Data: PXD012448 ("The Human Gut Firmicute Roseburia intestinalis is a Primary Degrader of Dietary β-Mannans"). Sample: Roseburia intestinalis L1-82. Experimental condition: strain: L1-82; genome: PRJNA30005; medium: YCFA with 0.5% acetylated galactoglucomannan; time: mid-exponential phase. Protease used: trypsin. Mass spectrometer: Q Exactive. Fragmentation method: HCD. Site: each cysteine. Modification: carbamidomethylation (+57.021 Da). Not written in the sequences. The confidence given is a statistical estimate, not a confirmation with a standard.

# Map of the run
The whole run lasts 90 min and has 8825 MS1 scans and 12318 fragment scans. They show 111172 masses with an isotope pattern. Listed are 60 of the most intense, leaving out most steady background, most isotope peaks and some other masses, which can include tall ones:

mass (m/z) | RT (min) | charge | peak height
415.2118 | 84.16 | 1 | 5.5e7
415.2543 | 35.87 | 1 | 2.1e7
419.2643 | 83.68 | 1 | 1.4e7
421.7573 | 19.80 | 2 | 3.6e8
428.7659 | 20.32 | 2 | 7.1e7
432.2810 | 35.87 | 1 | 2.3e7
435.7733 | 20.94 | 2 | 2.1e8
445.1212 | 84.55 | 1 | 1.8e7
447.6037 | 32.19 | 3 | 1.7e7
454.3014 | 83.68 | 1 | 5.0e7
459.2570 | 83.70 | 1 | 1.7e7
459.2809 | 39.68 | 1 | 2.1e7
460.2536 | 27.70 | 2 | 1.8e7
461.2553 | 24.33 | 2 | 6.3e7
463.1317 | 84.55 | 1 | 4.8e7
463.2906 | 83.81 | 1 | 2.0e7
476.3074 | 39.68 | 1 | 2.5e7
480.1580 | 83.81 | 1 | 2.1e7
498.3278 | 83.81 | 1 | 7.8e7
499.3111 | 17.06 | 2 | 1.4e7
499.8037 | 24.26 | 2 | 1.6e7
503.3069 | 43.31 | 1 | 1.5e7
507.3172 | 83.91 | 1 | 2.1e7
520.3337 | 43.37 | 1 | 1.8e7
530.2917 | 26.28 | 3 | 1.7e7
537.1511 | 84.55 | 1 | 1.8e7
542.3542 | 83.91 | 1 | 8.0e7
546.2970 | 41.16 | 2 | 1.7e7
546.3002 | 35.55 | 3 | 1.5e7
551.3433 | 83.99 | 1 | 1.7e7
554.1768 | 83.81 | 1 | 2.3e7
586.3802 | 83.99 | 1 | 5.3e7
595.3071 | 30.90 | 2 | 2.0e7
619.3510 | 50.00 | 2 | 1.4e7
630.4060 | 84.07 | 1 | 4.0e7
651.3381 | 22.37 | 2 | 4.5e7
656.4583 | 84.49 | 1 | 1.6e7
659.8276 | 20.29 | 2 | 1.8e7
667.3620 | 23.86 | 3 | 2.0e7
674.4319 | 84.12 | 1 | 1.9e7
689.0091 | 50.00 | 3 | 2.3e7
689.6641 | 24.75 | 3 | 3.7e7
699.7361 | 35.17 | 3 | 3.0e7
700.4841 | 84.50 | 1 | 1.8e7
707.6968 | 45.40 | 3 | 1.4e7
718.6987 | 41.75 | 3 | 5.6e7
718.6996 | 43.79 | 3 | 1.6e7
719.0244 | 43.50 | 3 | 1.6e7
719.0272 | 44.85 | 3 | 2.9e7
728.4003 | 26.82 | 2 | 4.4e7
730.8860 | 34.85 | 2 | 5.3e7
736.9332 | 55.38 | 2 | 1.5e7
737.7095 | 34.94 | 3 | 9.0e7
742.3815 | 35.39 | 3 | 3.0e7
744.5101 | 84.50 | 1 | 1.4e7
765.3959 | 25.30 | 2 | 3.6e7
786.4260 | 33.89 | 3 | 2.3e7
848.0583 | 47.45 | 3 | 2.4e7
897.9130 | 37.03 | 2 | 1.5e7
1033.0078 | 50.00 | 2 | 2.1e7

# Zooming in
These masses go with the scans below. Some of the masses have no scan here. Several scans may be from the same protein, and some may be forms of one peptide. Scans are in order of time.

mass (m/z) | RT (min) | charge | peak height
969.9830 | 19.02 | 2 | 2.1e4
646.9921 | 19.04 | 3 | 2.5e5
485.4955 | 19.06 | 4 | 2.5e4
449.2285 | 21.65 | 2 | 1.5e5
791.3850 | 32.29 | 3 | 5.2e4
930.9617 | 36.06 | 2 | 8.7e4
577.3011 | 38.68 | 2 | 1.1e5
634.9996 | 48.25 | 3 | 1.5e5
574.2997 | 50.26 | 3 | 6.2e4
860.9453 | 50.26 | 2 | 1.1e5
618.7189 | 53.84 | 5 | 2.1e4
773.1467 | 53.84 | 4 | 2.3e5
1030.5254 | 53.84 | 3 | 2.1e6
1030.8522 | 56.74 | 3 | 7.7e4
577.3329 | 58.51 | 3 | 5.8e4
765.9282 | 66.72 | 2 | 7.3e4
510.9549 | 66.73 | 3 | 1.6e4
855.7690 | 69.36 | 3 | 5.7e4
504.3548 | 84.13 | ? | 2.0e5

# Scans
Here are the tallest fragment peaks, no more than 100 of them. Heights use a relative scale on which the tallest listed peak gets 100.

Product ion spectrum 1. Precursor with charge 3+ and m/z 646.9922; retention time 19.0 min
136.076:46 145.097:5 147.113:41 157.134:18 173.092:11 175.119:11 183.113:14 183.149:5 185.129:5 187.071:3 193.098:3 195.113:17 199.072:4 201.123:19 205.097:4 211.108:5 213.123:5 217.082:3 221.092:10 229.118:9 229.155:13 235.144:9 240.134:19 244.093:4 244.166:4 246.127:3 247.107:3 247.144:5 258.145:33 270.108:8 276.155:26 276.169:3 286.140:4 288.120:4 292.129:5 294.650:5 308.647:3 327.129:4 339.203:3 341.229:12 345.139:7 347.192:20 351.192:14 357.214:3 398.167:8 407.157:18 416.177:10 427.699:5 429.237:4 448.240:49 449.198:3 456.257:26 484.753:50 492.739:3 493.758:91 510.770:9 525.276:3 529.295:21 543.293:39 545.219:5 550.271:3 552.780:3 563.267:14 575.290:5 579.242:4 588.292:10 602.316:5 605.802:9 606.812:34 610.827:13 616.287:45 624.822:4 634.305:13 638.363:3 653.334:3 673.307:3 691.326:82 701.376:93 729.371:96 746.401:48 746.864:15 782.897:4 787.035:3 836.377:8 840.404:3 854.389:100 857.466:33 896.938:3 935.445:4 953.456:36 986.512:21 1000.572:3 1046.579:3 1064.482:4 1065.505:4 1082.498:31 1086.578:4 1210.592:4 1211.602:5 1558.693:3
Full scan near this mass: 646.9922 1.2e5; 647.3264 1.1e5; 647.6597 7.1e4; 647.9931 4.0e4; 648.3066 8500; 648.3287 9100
Fragment annotation:
y1 +K: 147.113
y2 +E: 276.155
y3 +A: 347.192
y4 +T: 448.240
y5 +D: 563.267
y6 +A: 634.305
y7 +G: 691.326
y8 +Y: 854.389
y8^2: 427.699
y9 +V: 953.456
y10 +E: 1082.498
y11 +K: 1210.592
y11^2: 605.802
b2 +AI: 185.129
b3 +R: 341.229
b4 +D: 456.257
b5 +C: 616.287
b5^2: 308.647
b6 +I: 729.371
b7 +K: 857.466
b7^2: 429.237
b8 +E: 986.512
b8^2: 493.758
b9^2 +V: 543.293
b10^2 +Y: 624.822
b11^2 +G: 653.334
b16^2: 896.938
y2-H2O: 258.145
y8-H2O: 836.377
y9-H2O: 935.445
y10-H2O: 1064.482
b8-H2O^2: 484.753
a2: 157.134
a5: 588.292
a6: 701.376
int TA-CO: 145.097
int TA: 173.092
int AD: 187.071
int YG-CO: 193.098
int DT-H2O: 199.072
int EV-CO: 201.123
int EV-H2O: 211.108
int DT: 217.082
int YG: 221.092
int EV: 229.118
int GAD: 244.093
int ADT-H2O: 270.108
int ADT: 288.120
int YGA: 292.129
int KEV-H2O: 339.203
int GADT: 345.139
int KEV: 357.214
int YGAD: 407.157
immonium Y: 136.076
y11 13C: 1211.602
Peptide: AIRDCIKEVYGADTAEK (99%)

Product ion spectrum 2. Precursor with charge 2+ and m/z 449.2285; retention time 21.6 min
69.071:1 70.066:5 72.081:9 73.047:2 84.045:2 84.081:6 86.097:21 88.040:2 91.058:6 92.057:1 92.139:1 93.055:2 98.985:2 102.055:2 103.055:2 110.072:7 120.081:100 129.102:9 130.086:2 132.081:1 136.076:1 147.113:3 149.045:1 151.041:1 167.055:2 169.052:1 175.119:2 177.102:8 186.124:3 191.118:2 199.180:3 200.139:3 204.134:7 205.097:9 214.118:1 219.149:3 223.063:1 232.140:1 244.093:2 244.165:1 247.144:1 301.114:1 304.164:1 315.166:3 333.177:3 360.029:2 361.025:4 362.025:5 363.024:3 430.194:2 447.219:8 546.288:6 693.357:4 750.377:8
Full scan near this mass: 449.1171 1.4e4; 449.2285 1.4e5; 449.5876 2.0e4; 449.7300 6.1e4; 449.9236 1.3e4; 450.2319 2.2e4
Fragment annotation:
y1 +K: 147.113
y2 +G: 204.134
y3 +E: 333.177
y4 +N: 447.219
y5 +V: 546.288
y6 +F: 693.357
y7 +G: 750.377
b2 +FG: 205.097
y1-H2O: 129.102
y1-NH3: 130.086
y2-H2O: 186.124
y3-H2O: 315.166
y4-NH3: 430.194
a2: 177.102
int VN: 214.118
int FV-CO: 219.149
int NE: 244.093
int FV: 247.144
int NEG: 301.114
int GFV: 304.164
immonium V: 72.081
immonium E-H2O: 84.045
immonium K-NH3: 84.081
immonium E: 102.055
immonium F: 120.081
Peptide: FGFVNEGK (99%)

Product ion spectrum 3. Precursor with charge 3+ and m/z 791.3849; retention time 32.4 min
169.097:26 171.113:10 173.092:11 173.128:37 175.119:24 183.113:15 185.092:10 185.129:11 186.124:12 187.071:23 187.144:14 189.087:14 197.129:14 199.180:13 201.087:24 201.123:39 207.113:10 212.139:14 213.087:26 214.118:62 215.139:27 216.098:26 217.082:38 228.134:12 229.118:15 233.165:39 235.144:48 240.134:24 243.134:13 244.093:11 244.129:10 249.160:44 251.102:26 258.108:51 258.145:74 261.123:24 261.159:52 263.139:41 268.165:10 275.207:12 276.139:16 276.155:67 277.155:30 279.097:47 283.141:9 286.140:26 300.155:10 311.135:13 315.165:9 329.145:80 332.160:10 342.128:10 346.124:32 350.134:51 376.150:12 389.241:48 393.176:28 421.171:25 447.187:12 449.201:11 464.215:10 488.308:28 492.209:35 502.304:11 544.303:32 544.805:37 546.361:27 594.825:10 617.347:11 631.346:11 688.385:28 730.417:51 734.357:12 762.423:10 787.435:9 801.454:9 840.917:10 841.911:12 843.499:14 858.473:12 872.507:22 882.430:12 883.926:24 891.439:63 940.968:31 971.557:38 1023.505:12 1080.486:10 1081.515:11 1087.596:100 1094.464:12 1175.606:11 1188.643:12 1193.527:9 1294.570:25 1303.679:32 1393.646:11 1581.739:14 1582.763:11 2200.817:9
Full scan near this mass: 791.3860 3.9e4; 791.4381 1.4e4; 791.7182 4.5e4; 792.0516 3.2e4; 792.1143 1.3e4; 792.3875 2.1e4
Fragment annotation:
y2 +EK: 276.155
y3 +I: 389.241
y4 +V: 488.308
y5 +E: 617.347
y6 +A: 688.385
y8 +AI: 872.507
y13^2: 734.357
y14 +N: 1581.739
y15^2 +V: 840.917
y16^2 +T: 891.439
y17^2 +V: 940.968
b3 +AAA: 214.118
b4 +D: 329.145
b5 +Y: 492.209
y2-H2O: 258.145
y16-H2O^2: 882.430
b4-H2O: 311.135
a3: 186.124
a5: 464.215
int AAD: 258.108
int DAI: 300.155
int TVN: 315.165
int ADY: 350.134
int AADY: 421.171
int ADYV: 449.201
Peptide: AAADYVTVNDNNHDAIAEVIEK (99%)
Likely co-fragmented peptide: M(+15.99)KLIEVIAGVNTPDETVSAIKK, charge 3, m/z 791.44; its peaks: y2 275.207, b2 276.139, b4 502.304, y5 546.361, b5 631.346, b6 730.417, b7 843.499, b9 971.557, y10 1087.596, y11 1188.643

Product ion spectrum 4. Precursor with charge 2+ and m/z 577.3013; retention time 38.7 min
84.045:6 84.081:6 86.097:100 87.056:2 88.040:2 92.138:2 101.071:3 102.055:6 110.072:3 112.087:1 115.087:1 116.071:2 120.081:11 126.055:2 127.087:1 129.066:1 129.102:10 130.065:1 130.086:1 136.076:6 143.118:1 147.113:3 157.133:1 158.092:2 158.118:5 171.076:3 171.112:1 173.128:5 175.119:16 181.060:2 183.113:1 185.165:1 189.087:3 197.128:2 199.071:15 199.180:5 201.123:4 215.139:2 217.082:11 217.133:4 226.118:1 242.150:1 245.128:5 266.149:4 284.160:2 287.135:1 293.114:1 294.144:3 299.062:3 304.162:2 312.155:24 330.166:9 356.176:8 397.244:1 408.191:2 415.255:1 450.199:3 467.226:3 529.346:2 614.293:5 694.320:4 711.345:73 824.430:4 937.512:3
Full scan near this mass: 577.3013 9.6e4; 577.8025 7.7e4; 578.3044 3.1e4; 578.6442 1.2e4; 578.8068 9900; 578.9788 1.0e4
Fragment annotation:
y1 +R: 175.119
y2 +E: 304.162
y3 +Y: 467.226
y4 +F: 614.293
y5 +P: 711.345
y5^2: 356.176
y6 +I: 824.430
y7 +L: 937.512
b2 +ES: 217.082
b3 +L: 330.166
y1-NH3: 158.092
y2-NH3: 287.135
y3-NH3: 450.199
y5-NH3: 694.320
b2-H2O: 199.071
b3-H2O: 312.155
a1: 102.055
a2: 189.087
int SL-CO: 173.128
int SL-H2O: 183.113
int SL: 201.123
int PF-CO: 217.133
int PF: 245.128
int YE: 293.114
int PFY: 408.191
immonium E-H2O: 84.045
immonium L/I: 86.097
immonium R-NH3: 112.087
immonium F: 120.081
immonium Y: 136.076
Peptide: ESLIPFYER (99%)

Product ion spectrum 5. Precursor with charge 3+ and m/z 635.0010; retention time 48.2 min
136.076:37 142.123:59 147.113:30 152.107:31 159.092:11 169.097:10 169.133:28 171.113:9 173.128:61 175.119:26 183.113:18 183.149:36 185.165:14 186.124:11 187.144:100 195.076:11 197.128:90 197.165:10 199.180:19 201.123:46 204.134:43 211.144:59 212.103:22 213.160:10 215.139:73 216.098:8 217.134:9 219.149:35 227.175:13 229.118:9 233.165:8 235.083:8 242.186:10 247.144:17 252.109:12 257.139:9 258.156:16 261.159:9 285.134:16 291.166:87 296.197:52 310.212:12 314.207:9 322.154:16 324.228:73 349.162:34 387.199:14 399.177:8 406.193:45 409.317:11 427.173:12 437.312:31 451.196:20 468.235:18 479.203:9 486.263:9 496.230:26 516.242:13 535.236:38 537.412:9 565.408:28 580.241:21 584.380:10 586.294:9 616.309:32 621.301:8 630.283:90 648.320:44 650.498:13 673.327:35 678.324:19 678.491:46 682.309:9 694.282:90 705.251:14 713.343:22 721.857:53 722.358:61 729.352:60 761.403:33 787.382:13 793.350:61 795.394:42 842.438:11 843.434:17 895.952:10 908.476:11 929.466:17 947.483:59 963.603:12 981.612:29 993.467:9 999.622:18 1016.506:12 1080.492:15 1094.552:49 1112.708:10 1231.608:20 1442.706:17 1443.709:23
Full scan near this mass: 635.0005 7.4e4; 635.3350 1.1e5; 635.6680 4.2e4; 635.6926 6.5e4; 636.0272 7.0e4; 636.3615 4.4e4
Fragment annotation:
y1 +K: 147.113
y2 +G: 204.134
y3 +S: 291.166
y4 +D: 406.193
y5 +E: 535.236
y6 +L: 648.320
y7 +L: 761.403
y8 +W: 947.483
y9 +F: 1094.552
y10 +H: 1231.608
y10^2: 616.309
y11^2 +N: 673.327
y12 +P: 1442.706
y12^2: 721.857
y13^2 +F: 795.394
b2 +LT: 215.139
b3 +V: 314.207
y2-H2O: 186.124
y8-H2O: 929.466
y12-NH3^2: 713.343
b2-H2O: 197.128
b3-H2O: 296.197
a2: 187.144
int PNH: 349.162
int NHF: 399.177
int FPNH: 496.230
int PNHFW: 682.309
immonium W: 159.092
y12^2 13C: 722.358
y12 13C: 1443.709
Peptide: LTVFPNHFWLLEDSGK (99%)
Likely co-fragmented peptide: KIPLIIFSSLVNEEM(+15.99)R, charge 3, m/z 635.69; its peaks: y1 175.119, b2 242.186, y2 322.154, y3 451.196, b5 565.408, y4 580.241, b6 678.491, y5 694.282, y6 793.350, y8 993.467, b9 999.622, y9 1080.492, b10 1112.708

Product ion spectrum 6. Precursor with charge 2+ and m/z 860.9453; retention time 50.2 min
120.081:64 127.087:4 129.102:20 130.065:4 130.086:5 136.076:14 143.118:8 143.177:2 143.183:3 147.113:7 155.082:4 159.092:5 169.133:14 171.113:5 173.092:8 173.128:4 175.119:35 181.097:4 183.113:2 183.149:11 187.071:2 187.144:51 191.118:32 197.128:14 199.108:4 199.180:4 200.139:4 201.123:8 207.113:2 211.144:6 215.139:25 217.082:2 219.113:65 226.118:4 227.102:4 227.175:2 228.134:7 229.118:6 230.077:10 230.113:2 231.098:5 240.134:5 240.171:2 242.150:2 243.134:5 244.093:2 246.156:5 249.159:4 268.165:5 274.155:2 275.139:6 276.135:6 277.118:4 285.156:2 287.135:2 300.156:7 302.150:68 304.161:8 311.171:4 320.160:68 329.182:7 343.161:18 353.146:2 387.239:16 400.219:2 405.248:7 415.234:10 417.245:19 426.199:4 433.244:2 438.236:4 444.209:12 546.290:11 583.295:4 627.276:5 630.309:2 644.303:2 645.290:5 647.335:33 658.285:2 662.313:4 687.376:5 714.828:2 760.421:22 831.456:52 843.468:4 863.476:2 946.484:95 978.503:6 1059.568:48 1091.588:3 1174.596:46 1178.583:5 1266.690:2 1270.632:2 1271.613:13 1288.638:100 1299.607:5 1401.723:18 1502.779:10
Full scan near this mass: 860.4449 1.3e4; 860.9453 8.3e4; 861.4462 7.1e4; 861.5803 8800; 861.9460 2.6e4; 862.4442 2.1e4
Fragment annotation:
y1 +R: 175.119
y2 +E: 304.161
y3 +L: 417.245
y4 +E: 546.290
y5 +T: 647.335
y6 +I: 760.421
y7 +A: 831.456
y8 +D: 946.484
y9 +I: 1059.568
y10 +D: 1174.596
y11 +N: 1288.638
y12 +I: 1401.723
y13 +T: 1502.779
b2 +FA: 219.113
b3 +T: 320.160
b4 +I: 433.244
b6 +ND: 662.313
y2-NH3: 287.135
y3-NH3: 400.219
y5-NH3: 630.309
y11-H2O: 1270.632
y11-NH3: 1271.613
b3-H2O: 302.150
b4-H2O: 415.234
b6-H2O: 644.303
b6-NH3: 645.290
a2: 191.118
a4: 405.248
int AT-H2O: 155.082
int AT: 173.092
int DA: 187.071
int TI-CO: 187.144
int TI-H2O: 197.128
int IN-CO: 200.139
int DI-CO: 201.123
int TI: 215.139
int IN: 228.134
int DI: 229.118
int ND: 230.077
int TE: 231.098
int EL: 243.134
int IDA: 300.156
int TIN-H2O: 311.171
int TIN: 329.182
int IND: 343.161
int TIND: 444.209
immonium F: 120.081
Peptide: FATINDIDAITELER (99%)

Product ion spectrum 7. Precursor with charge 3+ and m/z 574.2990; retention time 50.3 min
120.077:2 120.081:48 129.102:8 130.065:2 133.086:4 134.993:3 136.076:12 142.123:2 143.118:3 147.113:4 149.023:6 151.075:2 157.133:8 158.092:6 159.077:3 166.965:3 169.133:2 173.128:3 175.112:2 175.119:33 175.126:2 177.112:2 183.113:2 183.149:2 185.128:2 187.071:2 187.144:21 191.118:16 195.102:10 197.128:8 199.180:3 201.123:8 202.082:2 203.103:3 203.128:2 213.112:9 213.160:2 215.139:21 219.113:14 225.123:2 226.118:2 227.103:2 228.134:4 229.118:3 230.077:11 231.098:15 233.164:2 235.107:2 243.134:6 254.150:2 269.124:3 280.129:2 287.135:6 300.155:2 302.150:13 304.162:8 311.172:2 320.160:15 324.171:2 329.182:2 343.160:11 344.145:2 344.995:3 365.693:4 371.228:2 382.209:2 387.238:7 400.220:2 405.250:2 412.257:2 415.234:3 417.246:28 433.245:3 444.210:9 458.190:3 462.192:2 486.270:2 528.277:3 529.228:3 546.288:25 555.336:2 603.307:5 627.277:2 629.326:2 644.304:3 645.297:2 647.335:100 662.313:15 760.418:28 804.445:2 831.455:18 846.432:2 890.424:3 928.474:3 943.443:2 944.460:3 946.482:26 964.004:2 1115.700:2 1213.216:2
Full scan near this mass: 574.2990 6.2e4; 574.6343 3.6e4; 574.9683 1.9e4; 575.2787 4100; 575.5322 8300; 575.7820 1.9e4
The same neutral mass as scan 6, in a different charge state and at about the same time. Shared peaks include scan 6's y1, y2, y3, y4, y5, y6, y7 and y8.
Fragment annotation:
y1 +R: 175.119
y2 +E: 304.162
y3 +L: 417.246
y4 +E: 546.288
y5 +T: 647.335
y5^2: 324.171
y6 +I: 760.418
y7 +A: 831.455
y8 +D: 946.482
b2 +FA: 219.113
b3 +T: 320.160
b4 +I: 433.245
b6 +ND: 662.313
b8 +ID: 890.424
y1-NH3: 158.092
y2-NH3: 287.135
y3-NH3: 400.220
y4-H2O: 528.277
y5-H2O: 629.326
y8-H2O: 928.474
b3-H2O: 302.150
b4-H2O: 415.234
b6-H2O: 644.304
b9-H2O: 943.443
a2: 191.118
a4: 405.250
int AI-CO: 157.133
int DA-CO: 159.077
int AI: 185.128
int DA: 187.071
int TI-CO: 187.144
int TI-H2O: 197.128
int DI-CO: 201.123
int ND-CO: 202.082
int TE-CO: 203.103
int TI: 215.139
int EL-H2O: 225.123
int IN: 228.134
int DI: 229.118
int ND: 230.077
int TE: 231.098
int EL: 243.134
int IDA: 300.155
int TIN-H2O: 311.172
int TIN: 329.182
int IND: 343.160
int DID: 344.145
int TIND: 444.210
int NDID: 458.190
immonium F: 120.081
Peptide: FATINDIDAITELER (99%)

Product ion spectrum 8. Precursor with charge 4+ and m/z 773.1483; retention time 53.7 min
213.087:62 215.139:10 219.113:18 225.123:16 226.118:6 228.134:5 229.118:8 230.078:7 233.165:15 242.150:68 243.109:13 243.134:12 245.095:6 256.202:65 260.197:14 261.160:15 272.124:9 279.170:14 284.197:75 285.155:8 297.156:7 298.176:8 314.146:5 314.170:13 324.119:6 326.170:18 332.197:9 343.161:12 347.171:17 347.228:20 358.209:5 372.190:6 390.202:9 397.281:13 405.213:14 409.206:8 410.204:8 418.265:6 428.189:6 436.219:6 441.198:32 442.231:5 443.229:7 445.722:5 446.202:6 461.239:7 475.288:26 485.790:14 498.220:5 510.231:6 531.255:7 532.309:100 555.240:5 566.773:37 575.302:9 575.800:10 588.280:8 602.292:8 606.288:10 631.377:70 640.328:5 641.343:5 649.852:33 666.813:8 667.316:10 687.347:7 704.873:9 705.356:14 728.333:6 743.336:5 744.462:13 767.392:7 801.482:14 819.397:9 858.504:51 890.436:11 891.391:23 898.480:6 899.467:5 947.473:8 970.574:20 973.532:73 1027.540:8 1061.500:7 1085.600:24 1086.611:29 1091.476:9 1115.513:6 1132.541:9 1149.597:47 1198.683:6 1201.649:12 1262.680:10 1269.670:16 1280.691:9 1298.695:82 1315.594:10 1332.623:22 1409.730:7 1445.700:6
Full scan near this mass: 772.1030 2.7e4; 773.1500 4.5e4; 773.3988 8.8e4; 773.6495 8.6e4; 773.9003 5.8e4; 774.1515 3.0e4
Fragment annotation:
y2 +LK: 260.197
y3 +S: 347.228
y4 +A: 418.265
y5 +G: 475.288
y6 +G: 532.309
y7 +V: 631.377
y8 +L: 744.462
y9 +G: 801.482
y10 +G: 858.504
y11 +D: 973.532
y12 +I: 1086.611
y13 +D: 1201.649
y14 +P: 1298.695
y14^2: 649.852
b2 +IQ: 242.150
b3 +Y: 405.213
b6 +GGS: 606.288
b7 +V: 705.356
b8 +N: 819.397
b9 +A: 890.436
b11 +GN: 1061.500
b12 +A: 1132.541
b14 +AE: 1332.623
b15 +L: 1445.700
y14-H2O: 1280.691
y14-NH3^2: 641.343
y15-NH3: 1409.730
y15-H2O^2: 704.873
b2-NH3: 225.123
b6-H2O: 588.280
b7-H2O: 687.347
b12-NH3: 1115.513
b14-NH3: 1315.594
int PD: 213.087
int EL-CO: 215.139
int FA: 219.113
int QP: 226.118
int GGL: 228.134
int DI: 229.118
int DGG: 230.078
int LF-CO: 233.165
int NAG: 243.109
int EL: 243.134
int LF: 261.160
int AAE: 272.124
int VNA: 285.155
int AQP: 297.156
int AGNA: 314.146
int AEL: 314.170
int PDI: 326.170
int LFA: 332.197
int IDGG: 343.161
int FAQ: 347.171
int SVNA: 372.190
int ELF: 390.202
int PDID: 441.198
int AELF: 461.239
int PDIDG: 498.220
int PDIDGG: 555.240
Peptide: IQYGGSVNAGNAAELFAQPDIDGGLVGGASLK (99%)

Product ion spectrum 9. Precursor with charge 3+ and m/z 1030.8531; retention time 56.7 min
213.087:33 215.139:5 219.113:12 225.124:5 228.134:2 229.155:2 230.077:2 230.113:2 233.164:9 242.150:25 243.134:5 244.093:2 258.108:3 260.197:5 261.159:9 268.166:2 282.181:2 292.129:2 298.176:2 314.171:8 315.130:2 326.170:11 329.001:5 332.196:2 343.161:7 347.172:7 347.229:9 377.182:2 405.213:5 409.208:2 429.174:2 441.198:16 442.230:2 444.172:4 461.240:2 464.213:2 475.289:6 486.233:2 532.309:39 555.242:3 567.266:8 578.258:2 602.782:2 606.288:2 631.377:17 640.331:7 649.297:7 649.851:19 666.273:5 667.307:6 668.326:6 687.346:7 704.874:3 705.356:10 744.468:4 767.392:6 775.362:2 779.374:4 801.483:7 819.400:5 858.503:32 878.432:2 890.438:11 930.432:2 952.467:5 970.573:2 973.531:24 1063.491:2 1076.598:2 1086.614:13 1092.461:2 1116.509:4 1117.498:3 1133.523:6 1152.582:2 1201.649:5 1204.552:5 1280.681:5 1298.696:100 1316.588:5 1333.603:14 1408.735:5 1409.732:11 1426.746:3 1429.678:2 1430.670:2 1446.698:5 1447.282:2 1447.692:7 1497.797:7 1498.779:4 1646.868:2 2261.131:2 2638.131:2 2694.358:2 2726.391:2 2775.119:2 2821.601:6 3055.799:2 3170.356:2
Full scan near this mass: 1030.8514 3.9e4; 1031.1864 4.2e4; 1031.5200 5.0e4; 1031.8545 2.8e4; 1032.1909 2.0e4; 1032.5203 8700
Compared with scan 8, this peptide measures about 0.97 Da heavier. The peaks in common include scan 8's y8, y9, y10, y11, y12, y13, y14 and y14^2. Moved by the same mass: scan 8's b12 to 1133.523, b14 to 1333.603, b15 to 1446.698.
Fragment annotation:
y2 +LK: 260.197
y3 +S: 347.229
y5 +GA: 475.289
y6 +G: 532.309
y7 +V: 631.377
y8 +L: 744.468
y9 +G: 801.483
y10 +G: 858.503
y11 +D: 973.531
y12 +I: 1086.614
y13 +D: 1201.649
y14 +P: 1298.696
y14^2: 649.851
y15 +Q: 1426.746
y16 +A: 1497.797
b2 +IQ: 242.150
b3 +Y: 405.213
b6 +GGS: 606.288
b7 +V: 705.356
b8 +N: 819.400
b9 +A: 890.438
b12 +GN(+0.98)A: 1133.523
b13 +A: 1204.552
b14 +E: 1333.603
b15 +L: 1446.698
y14-H2O: 1280.681
y15-H2O: 1408.735
y15-NH3: 1409.732
y15-H2O^2: 704.874
b2-NH3: 225.124
b7-H2O: 687.346
b10-NH3: 930.432
int PD: 213.087
int EL-CO: 215.139
int FA: 219.113
int GGL: 228.134
int DGG: 230.077
int LF-CO: 233.164
int EL: 243.134
int AGN(+0.98): 244.093
int N(+0.98)AA: 258.108
int LF: 261.159
int QY: 292.129
int AEL: 314.171
int AGN(+0.98)A: 315.130
int PDI: 326.170
int LFA: 332.196
int IDGG: 343.161
int FAQ: 347.172
int PDID: 441.198
int AELF: 461.240
int PDIDGG: 555.242
b15 13C: 1447.692
Peptide: IQYGGSVNAGN(+0.98)AAELFAQPDIDGGLVGGASLK (85%)

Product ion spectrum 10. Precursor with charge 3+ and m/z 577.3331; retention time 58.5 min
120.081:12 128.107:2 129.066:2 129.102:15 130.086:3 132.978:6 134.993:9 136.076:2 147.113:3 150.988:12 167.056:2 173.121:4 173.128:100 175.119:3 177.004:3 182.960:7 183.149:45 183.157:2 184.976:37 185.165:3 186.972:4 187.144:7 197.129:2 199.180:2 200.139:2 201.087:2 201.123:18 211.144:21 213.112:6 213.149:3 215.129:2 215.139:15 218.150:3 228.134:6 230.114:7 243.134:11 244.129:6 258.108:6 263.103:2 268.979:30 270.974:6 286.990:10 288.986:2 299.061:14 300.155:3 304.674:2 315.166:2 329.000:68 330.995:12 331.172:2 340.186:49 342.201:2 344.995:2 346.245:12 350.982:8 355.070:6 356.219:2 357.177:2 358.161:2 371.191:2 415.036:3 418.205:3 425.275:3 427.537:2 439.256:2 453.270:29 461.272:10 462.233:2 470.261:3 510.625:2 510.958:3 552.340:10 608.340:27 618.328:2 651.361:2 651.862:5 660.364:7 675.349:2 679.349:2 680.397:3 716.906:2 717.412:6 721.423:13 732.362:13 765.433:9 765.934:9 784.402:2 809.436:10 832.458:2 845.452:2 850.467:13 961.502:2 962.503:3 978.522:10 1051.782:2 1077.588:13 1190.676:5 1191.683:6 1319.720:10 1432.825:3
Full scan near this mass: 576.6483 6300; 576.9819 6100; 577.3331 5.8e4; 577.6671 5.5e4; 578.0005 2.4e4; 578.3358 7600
Fragment annotation:
y1 +K: 147.113
y2 +A: 218.150
y3 +K: 346.245
y4 +D: 461.272
y5 +F: 608.340
y5^2: 304.674
y6 +L: 721.423
y7 +E: 850.467
y8 +Q: 978.522
y9 +V: 1077.588
y10 +I: 1190.676
y11 +E: 1319.720
y11^2: 660.364
y12^2 +I: 716.906
y13^2 +P: 765.433
y13^3: 510.625
b2 +SL: 201.123
y1-H2O: 129.102
y1-NH3: 130.086
y2-H2O: 200.139
y7-H2O: 832.458
y8-NH3: 961.502
y11-H2O^2: 651.361
a2: 173.128
int DKA: 315.166
int PIE: 340.186
int EIV: 342.201
int IEI: 356.219
int VQE: 357.177
int QEL: 371.191
int LPIE: 453.270
int FDKA: 462.233
int EIVQ: 470.261
int PIEIV: 552.340
int PIEIVQ: 680.397
immonium F: 120.081
y13^3 13C: 510.958
y13^2 13C: 765.934
y10 13C: 1191.683
Peptide: SLPIEIVQELFDKAK (99%)

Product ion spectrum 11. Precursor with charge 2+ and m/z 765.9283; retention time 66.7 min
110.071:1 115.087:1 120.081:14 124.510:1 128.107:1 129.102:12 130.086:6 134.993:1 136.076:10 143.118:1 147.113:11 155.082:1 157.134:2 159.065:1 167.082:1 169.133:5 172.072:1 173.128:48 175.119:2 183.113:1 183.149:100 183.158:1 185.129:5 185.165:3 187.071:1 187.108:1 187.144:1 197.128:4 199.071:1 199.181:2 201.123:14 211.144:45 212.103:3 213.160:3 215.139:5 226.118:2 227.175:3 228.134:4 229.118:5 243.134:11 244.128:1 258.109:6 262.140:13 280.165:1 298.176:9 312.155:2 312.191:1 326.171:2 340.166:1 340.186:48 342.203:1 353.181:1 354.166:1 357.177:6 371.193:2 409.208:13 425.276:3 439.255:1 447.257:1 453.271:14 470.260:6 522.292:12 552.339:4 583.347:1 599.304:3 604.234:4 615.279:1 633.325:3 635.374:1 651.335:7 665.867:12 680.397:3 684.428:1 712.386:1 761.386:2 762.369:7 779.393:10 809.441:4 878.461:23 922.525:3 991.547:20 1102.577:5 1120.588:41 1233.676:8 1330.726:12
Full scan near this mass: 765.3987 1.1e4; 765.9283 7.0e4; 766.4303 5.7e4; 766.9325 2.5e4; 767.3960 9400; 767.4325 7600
Relative to scan 10, this peptide measures about 199.14 Da lighter. Recurring here: that scan's b2 and y1. Shifted by that mass: that scan's y4 to 262.140 (y2 here), y5 to 409.208 (y3 here), y6 to 522.292 (y4 here), y7 to 651.335 (y5 here), y8 to 779.393 (y6 here).
Fragment annotation:
y1 +K: 147.113
y2 +D: 262.140
y3 +F: 409.208
y4 +L: 522.292
y5 +E: 651.335
y6 +Q: 779.393
y7 +V: 878.461
y8 +I: 991.547
y9 +E: 1120.588
y10 +I: 1233.676
y11 +P: 1330.726
y11^2: 665.867
b2 +SL: 201.123
b3 +P: 298.176
y1-H2O: 129.102
y1-NH3: 130.086
y2-H2O: 244.128
y5-H2O: 633.325
y6-H2O: 761.386
y6-NH3: 762.369
y9-H2O: 1102.577
b2-H2O: 183.113
b3-H2O: 280.165
b6-H2O: 635.374
a2: 173.128
int LP-CO: 183.149
int IV-CO: 185.165
int LP: 211.144
int IV: 213.160
int IE-CO: 215.139
int VQ: 228.134
int IE: 243.134
int QE: 258.109
int PIE: 340.186
int EIV: 342.203
int QEL-H2O: 353.181
int VQE: 357.177
int QEL: 371.193
int LPIE: 453.271
int EIVQ: 470.260
int PIEIV: 552.339
int PIEIVQ: 680.397
immonium F: 120.081
Peptide: SLPIEIVQELFDK (99%)

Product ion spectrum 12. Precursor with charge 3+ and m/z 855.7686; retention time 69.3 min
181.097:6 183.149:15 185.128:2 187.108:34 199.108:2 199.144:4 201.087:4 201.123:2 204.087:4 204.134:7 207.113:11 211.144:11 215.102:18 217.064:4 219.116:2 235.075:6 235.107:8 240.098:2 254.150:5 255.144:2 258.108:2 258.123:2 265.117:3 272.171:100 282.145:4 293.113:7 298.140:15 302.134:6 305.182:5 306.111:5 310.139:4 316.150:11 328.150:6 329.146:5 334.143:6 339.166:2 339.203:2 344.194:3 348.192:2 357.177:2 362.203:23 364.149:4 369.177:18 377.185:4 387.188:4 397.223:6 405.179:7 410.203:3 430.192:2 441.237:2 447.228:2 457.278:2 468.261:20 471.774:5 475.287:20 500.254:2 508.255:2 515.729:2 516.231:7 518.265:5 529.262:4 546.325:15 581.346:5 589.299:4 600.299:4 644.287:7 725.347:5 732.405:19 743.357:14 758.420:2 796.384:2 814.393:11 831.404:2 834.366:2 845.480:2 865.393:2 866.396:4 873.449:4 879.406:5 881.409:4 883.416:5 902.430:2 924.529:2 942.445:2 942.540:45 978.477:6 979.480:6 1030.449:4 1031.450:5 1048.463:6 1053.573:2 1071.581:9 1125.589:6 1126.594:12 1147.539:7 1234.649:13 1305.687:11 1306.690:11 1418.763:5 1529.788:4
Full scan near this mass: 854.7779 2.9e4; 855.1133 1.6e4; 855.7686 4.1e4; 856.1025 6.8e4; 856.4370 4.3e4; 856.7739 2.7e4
Fragment annotation:
y2 +GK: 204.134
y3 +T: 305.182
y4 +G: 362.203
y5 +I: 475.287
y6 +A: 546.325
y7 +W: 732.405
y8 +I: 845.480
y9 +P: 942.540
y9^2: 471.774
y10 +E: 1071.581
y11 +Y: 1234.649
y12 +A: 1305.687
y13 +I: 1418.763
b2 +DV: 215.102
b3 +T: 316.150
b4 +A: 387.188
b5 +E: 516.231
b6 +Q: 644.287
b7 +V: 743.357
b8 +A: 814.393
b10 +SM(+15.99): 1048.463
b11 +V: 1147.539
y4-H2O: 344.194
y5-H2O: 457.278
y9-H2O: 924.529
y10-H2O: 1053.573
b3-H2O: 298.140
b4-H2O: 369.177
b7-H2O: 725.347
b8-H2O: 796.384
b9-H2O: 883.416
b10-H2O: 1030.449
a2: 187.108
int PI-CO: 183.149
int IA: 185.128
int AE: 201.087
int VT: 201.123
int AY-CO: 207.113
int PI: 211.144
int SM(+15.99)-H2O: 217.064
int SM(+15.99): 235.075
int AY: 235.107
int EQ-H2O: 240.098
int EQ: 258.108
int WA: 258.123
int YE-CO: 265.117
int YE: 293.113
int TAE: 302.134
int ASM(+15.99): 306.111
int AEQ: 329.146
int SM(+15.99)V: 334.143
int EQV-H2O: 339.166
int IAY: 348.192
int EQV: 357.177
int AYE: 364.149
int PIW: 397.223
int VASM(+15.99): 405.179
int TAEQ: 430.192
int SM(+15.99)VI: 447.228
int PIWA: 468.261
int PIWAI: 581.346
b10-H2O 13C: 1031.450
y12 13C: 1306.690
Peptide: DVTAEQVASM(+15.99)VIAYEPIWAIGTGK (99%)

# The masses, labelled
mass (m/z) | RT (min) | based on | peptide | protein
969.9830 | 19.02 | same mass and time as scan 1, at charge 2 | AIRDCIKEVYGADTAEK | tpiA
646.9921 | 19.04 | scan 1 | AIRDCIKEVYGADTAEK | tpiA
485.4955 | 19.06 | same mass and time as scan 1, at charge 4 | AIRDCIKEVYGADTAEK | tpiA
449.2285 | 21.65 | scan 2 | FGFVNEGK | Acetyltransferase, GNAT family (C7G710)
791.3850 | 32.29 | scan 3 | AAADYVTVNDNNHDAIAEVIEK | yidA
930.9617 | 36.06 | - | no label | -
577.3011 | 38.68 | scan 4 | ESLIPFYER | Acetyltransferase, GNAT family (C7G710)
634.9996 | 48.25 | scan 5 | LTVFPNHFWLLEDSGK | Acetyltransferase, GNAT family (C7G710)
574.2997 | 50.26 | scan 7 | FATINDIDAITELER | Acetyltransferase, GNAT family (C7G710)
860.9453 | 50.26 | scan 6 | FATINDIDAITELER | Acetyltransferase, GNAT family (C7G710)
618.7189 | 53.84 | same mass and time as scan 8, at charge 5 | IQYGGSVNAGNAAELFAQPDIDGGLVGGASLK | tpiA
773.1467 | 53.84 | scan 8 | IQYGGSVNAGNAAELFAQPDIDGGLVGGASLK | tpiA
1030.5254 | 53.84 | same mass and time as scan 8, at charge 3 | IQYGGSVNAGNAAELFAQPDIDGGLVGGASLK | tpiA
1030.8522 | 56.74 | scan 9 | IQYGGSVNAGN(+0.98)AAELFAQPDIDGGLVGGASLK | tpiA
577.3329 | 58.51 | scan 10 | SLPIEIVQELFDKAK | yidA
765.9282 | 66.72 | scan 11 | SLPIEIVQELFDK | yidA
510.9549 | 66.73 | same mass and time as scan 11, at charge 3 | SLPIEIVQELFDK | yidA
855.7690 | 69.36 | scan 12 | DVTAEQVASM(+15.99)VIAYEPIWAIGTGK | tpiA
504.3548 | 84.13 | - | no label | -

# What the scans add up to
- Scans 1, 8, 9 and 12: 3 peptides of Triosephosphate isomerase (tpiA, C7GDN1). These scans cover residues 153-176, 189-205 and 208-239 of its 249 residues.
- Scans 2, 4, 5, 6 and 7: 4 peptides of Acetyltransferase, GNAT family (ROSINTL182_05677, C7G710). These scans cover residues 16-30, 48-63 and 138-154 of its 174 residues.
- Scans 3, 10 and 11: 3 peptides of Sugar phosphatase YidA (yidA, A0AAQ2UBA8). These scans cover residues 87-101 and 246-267 of its 270 residues.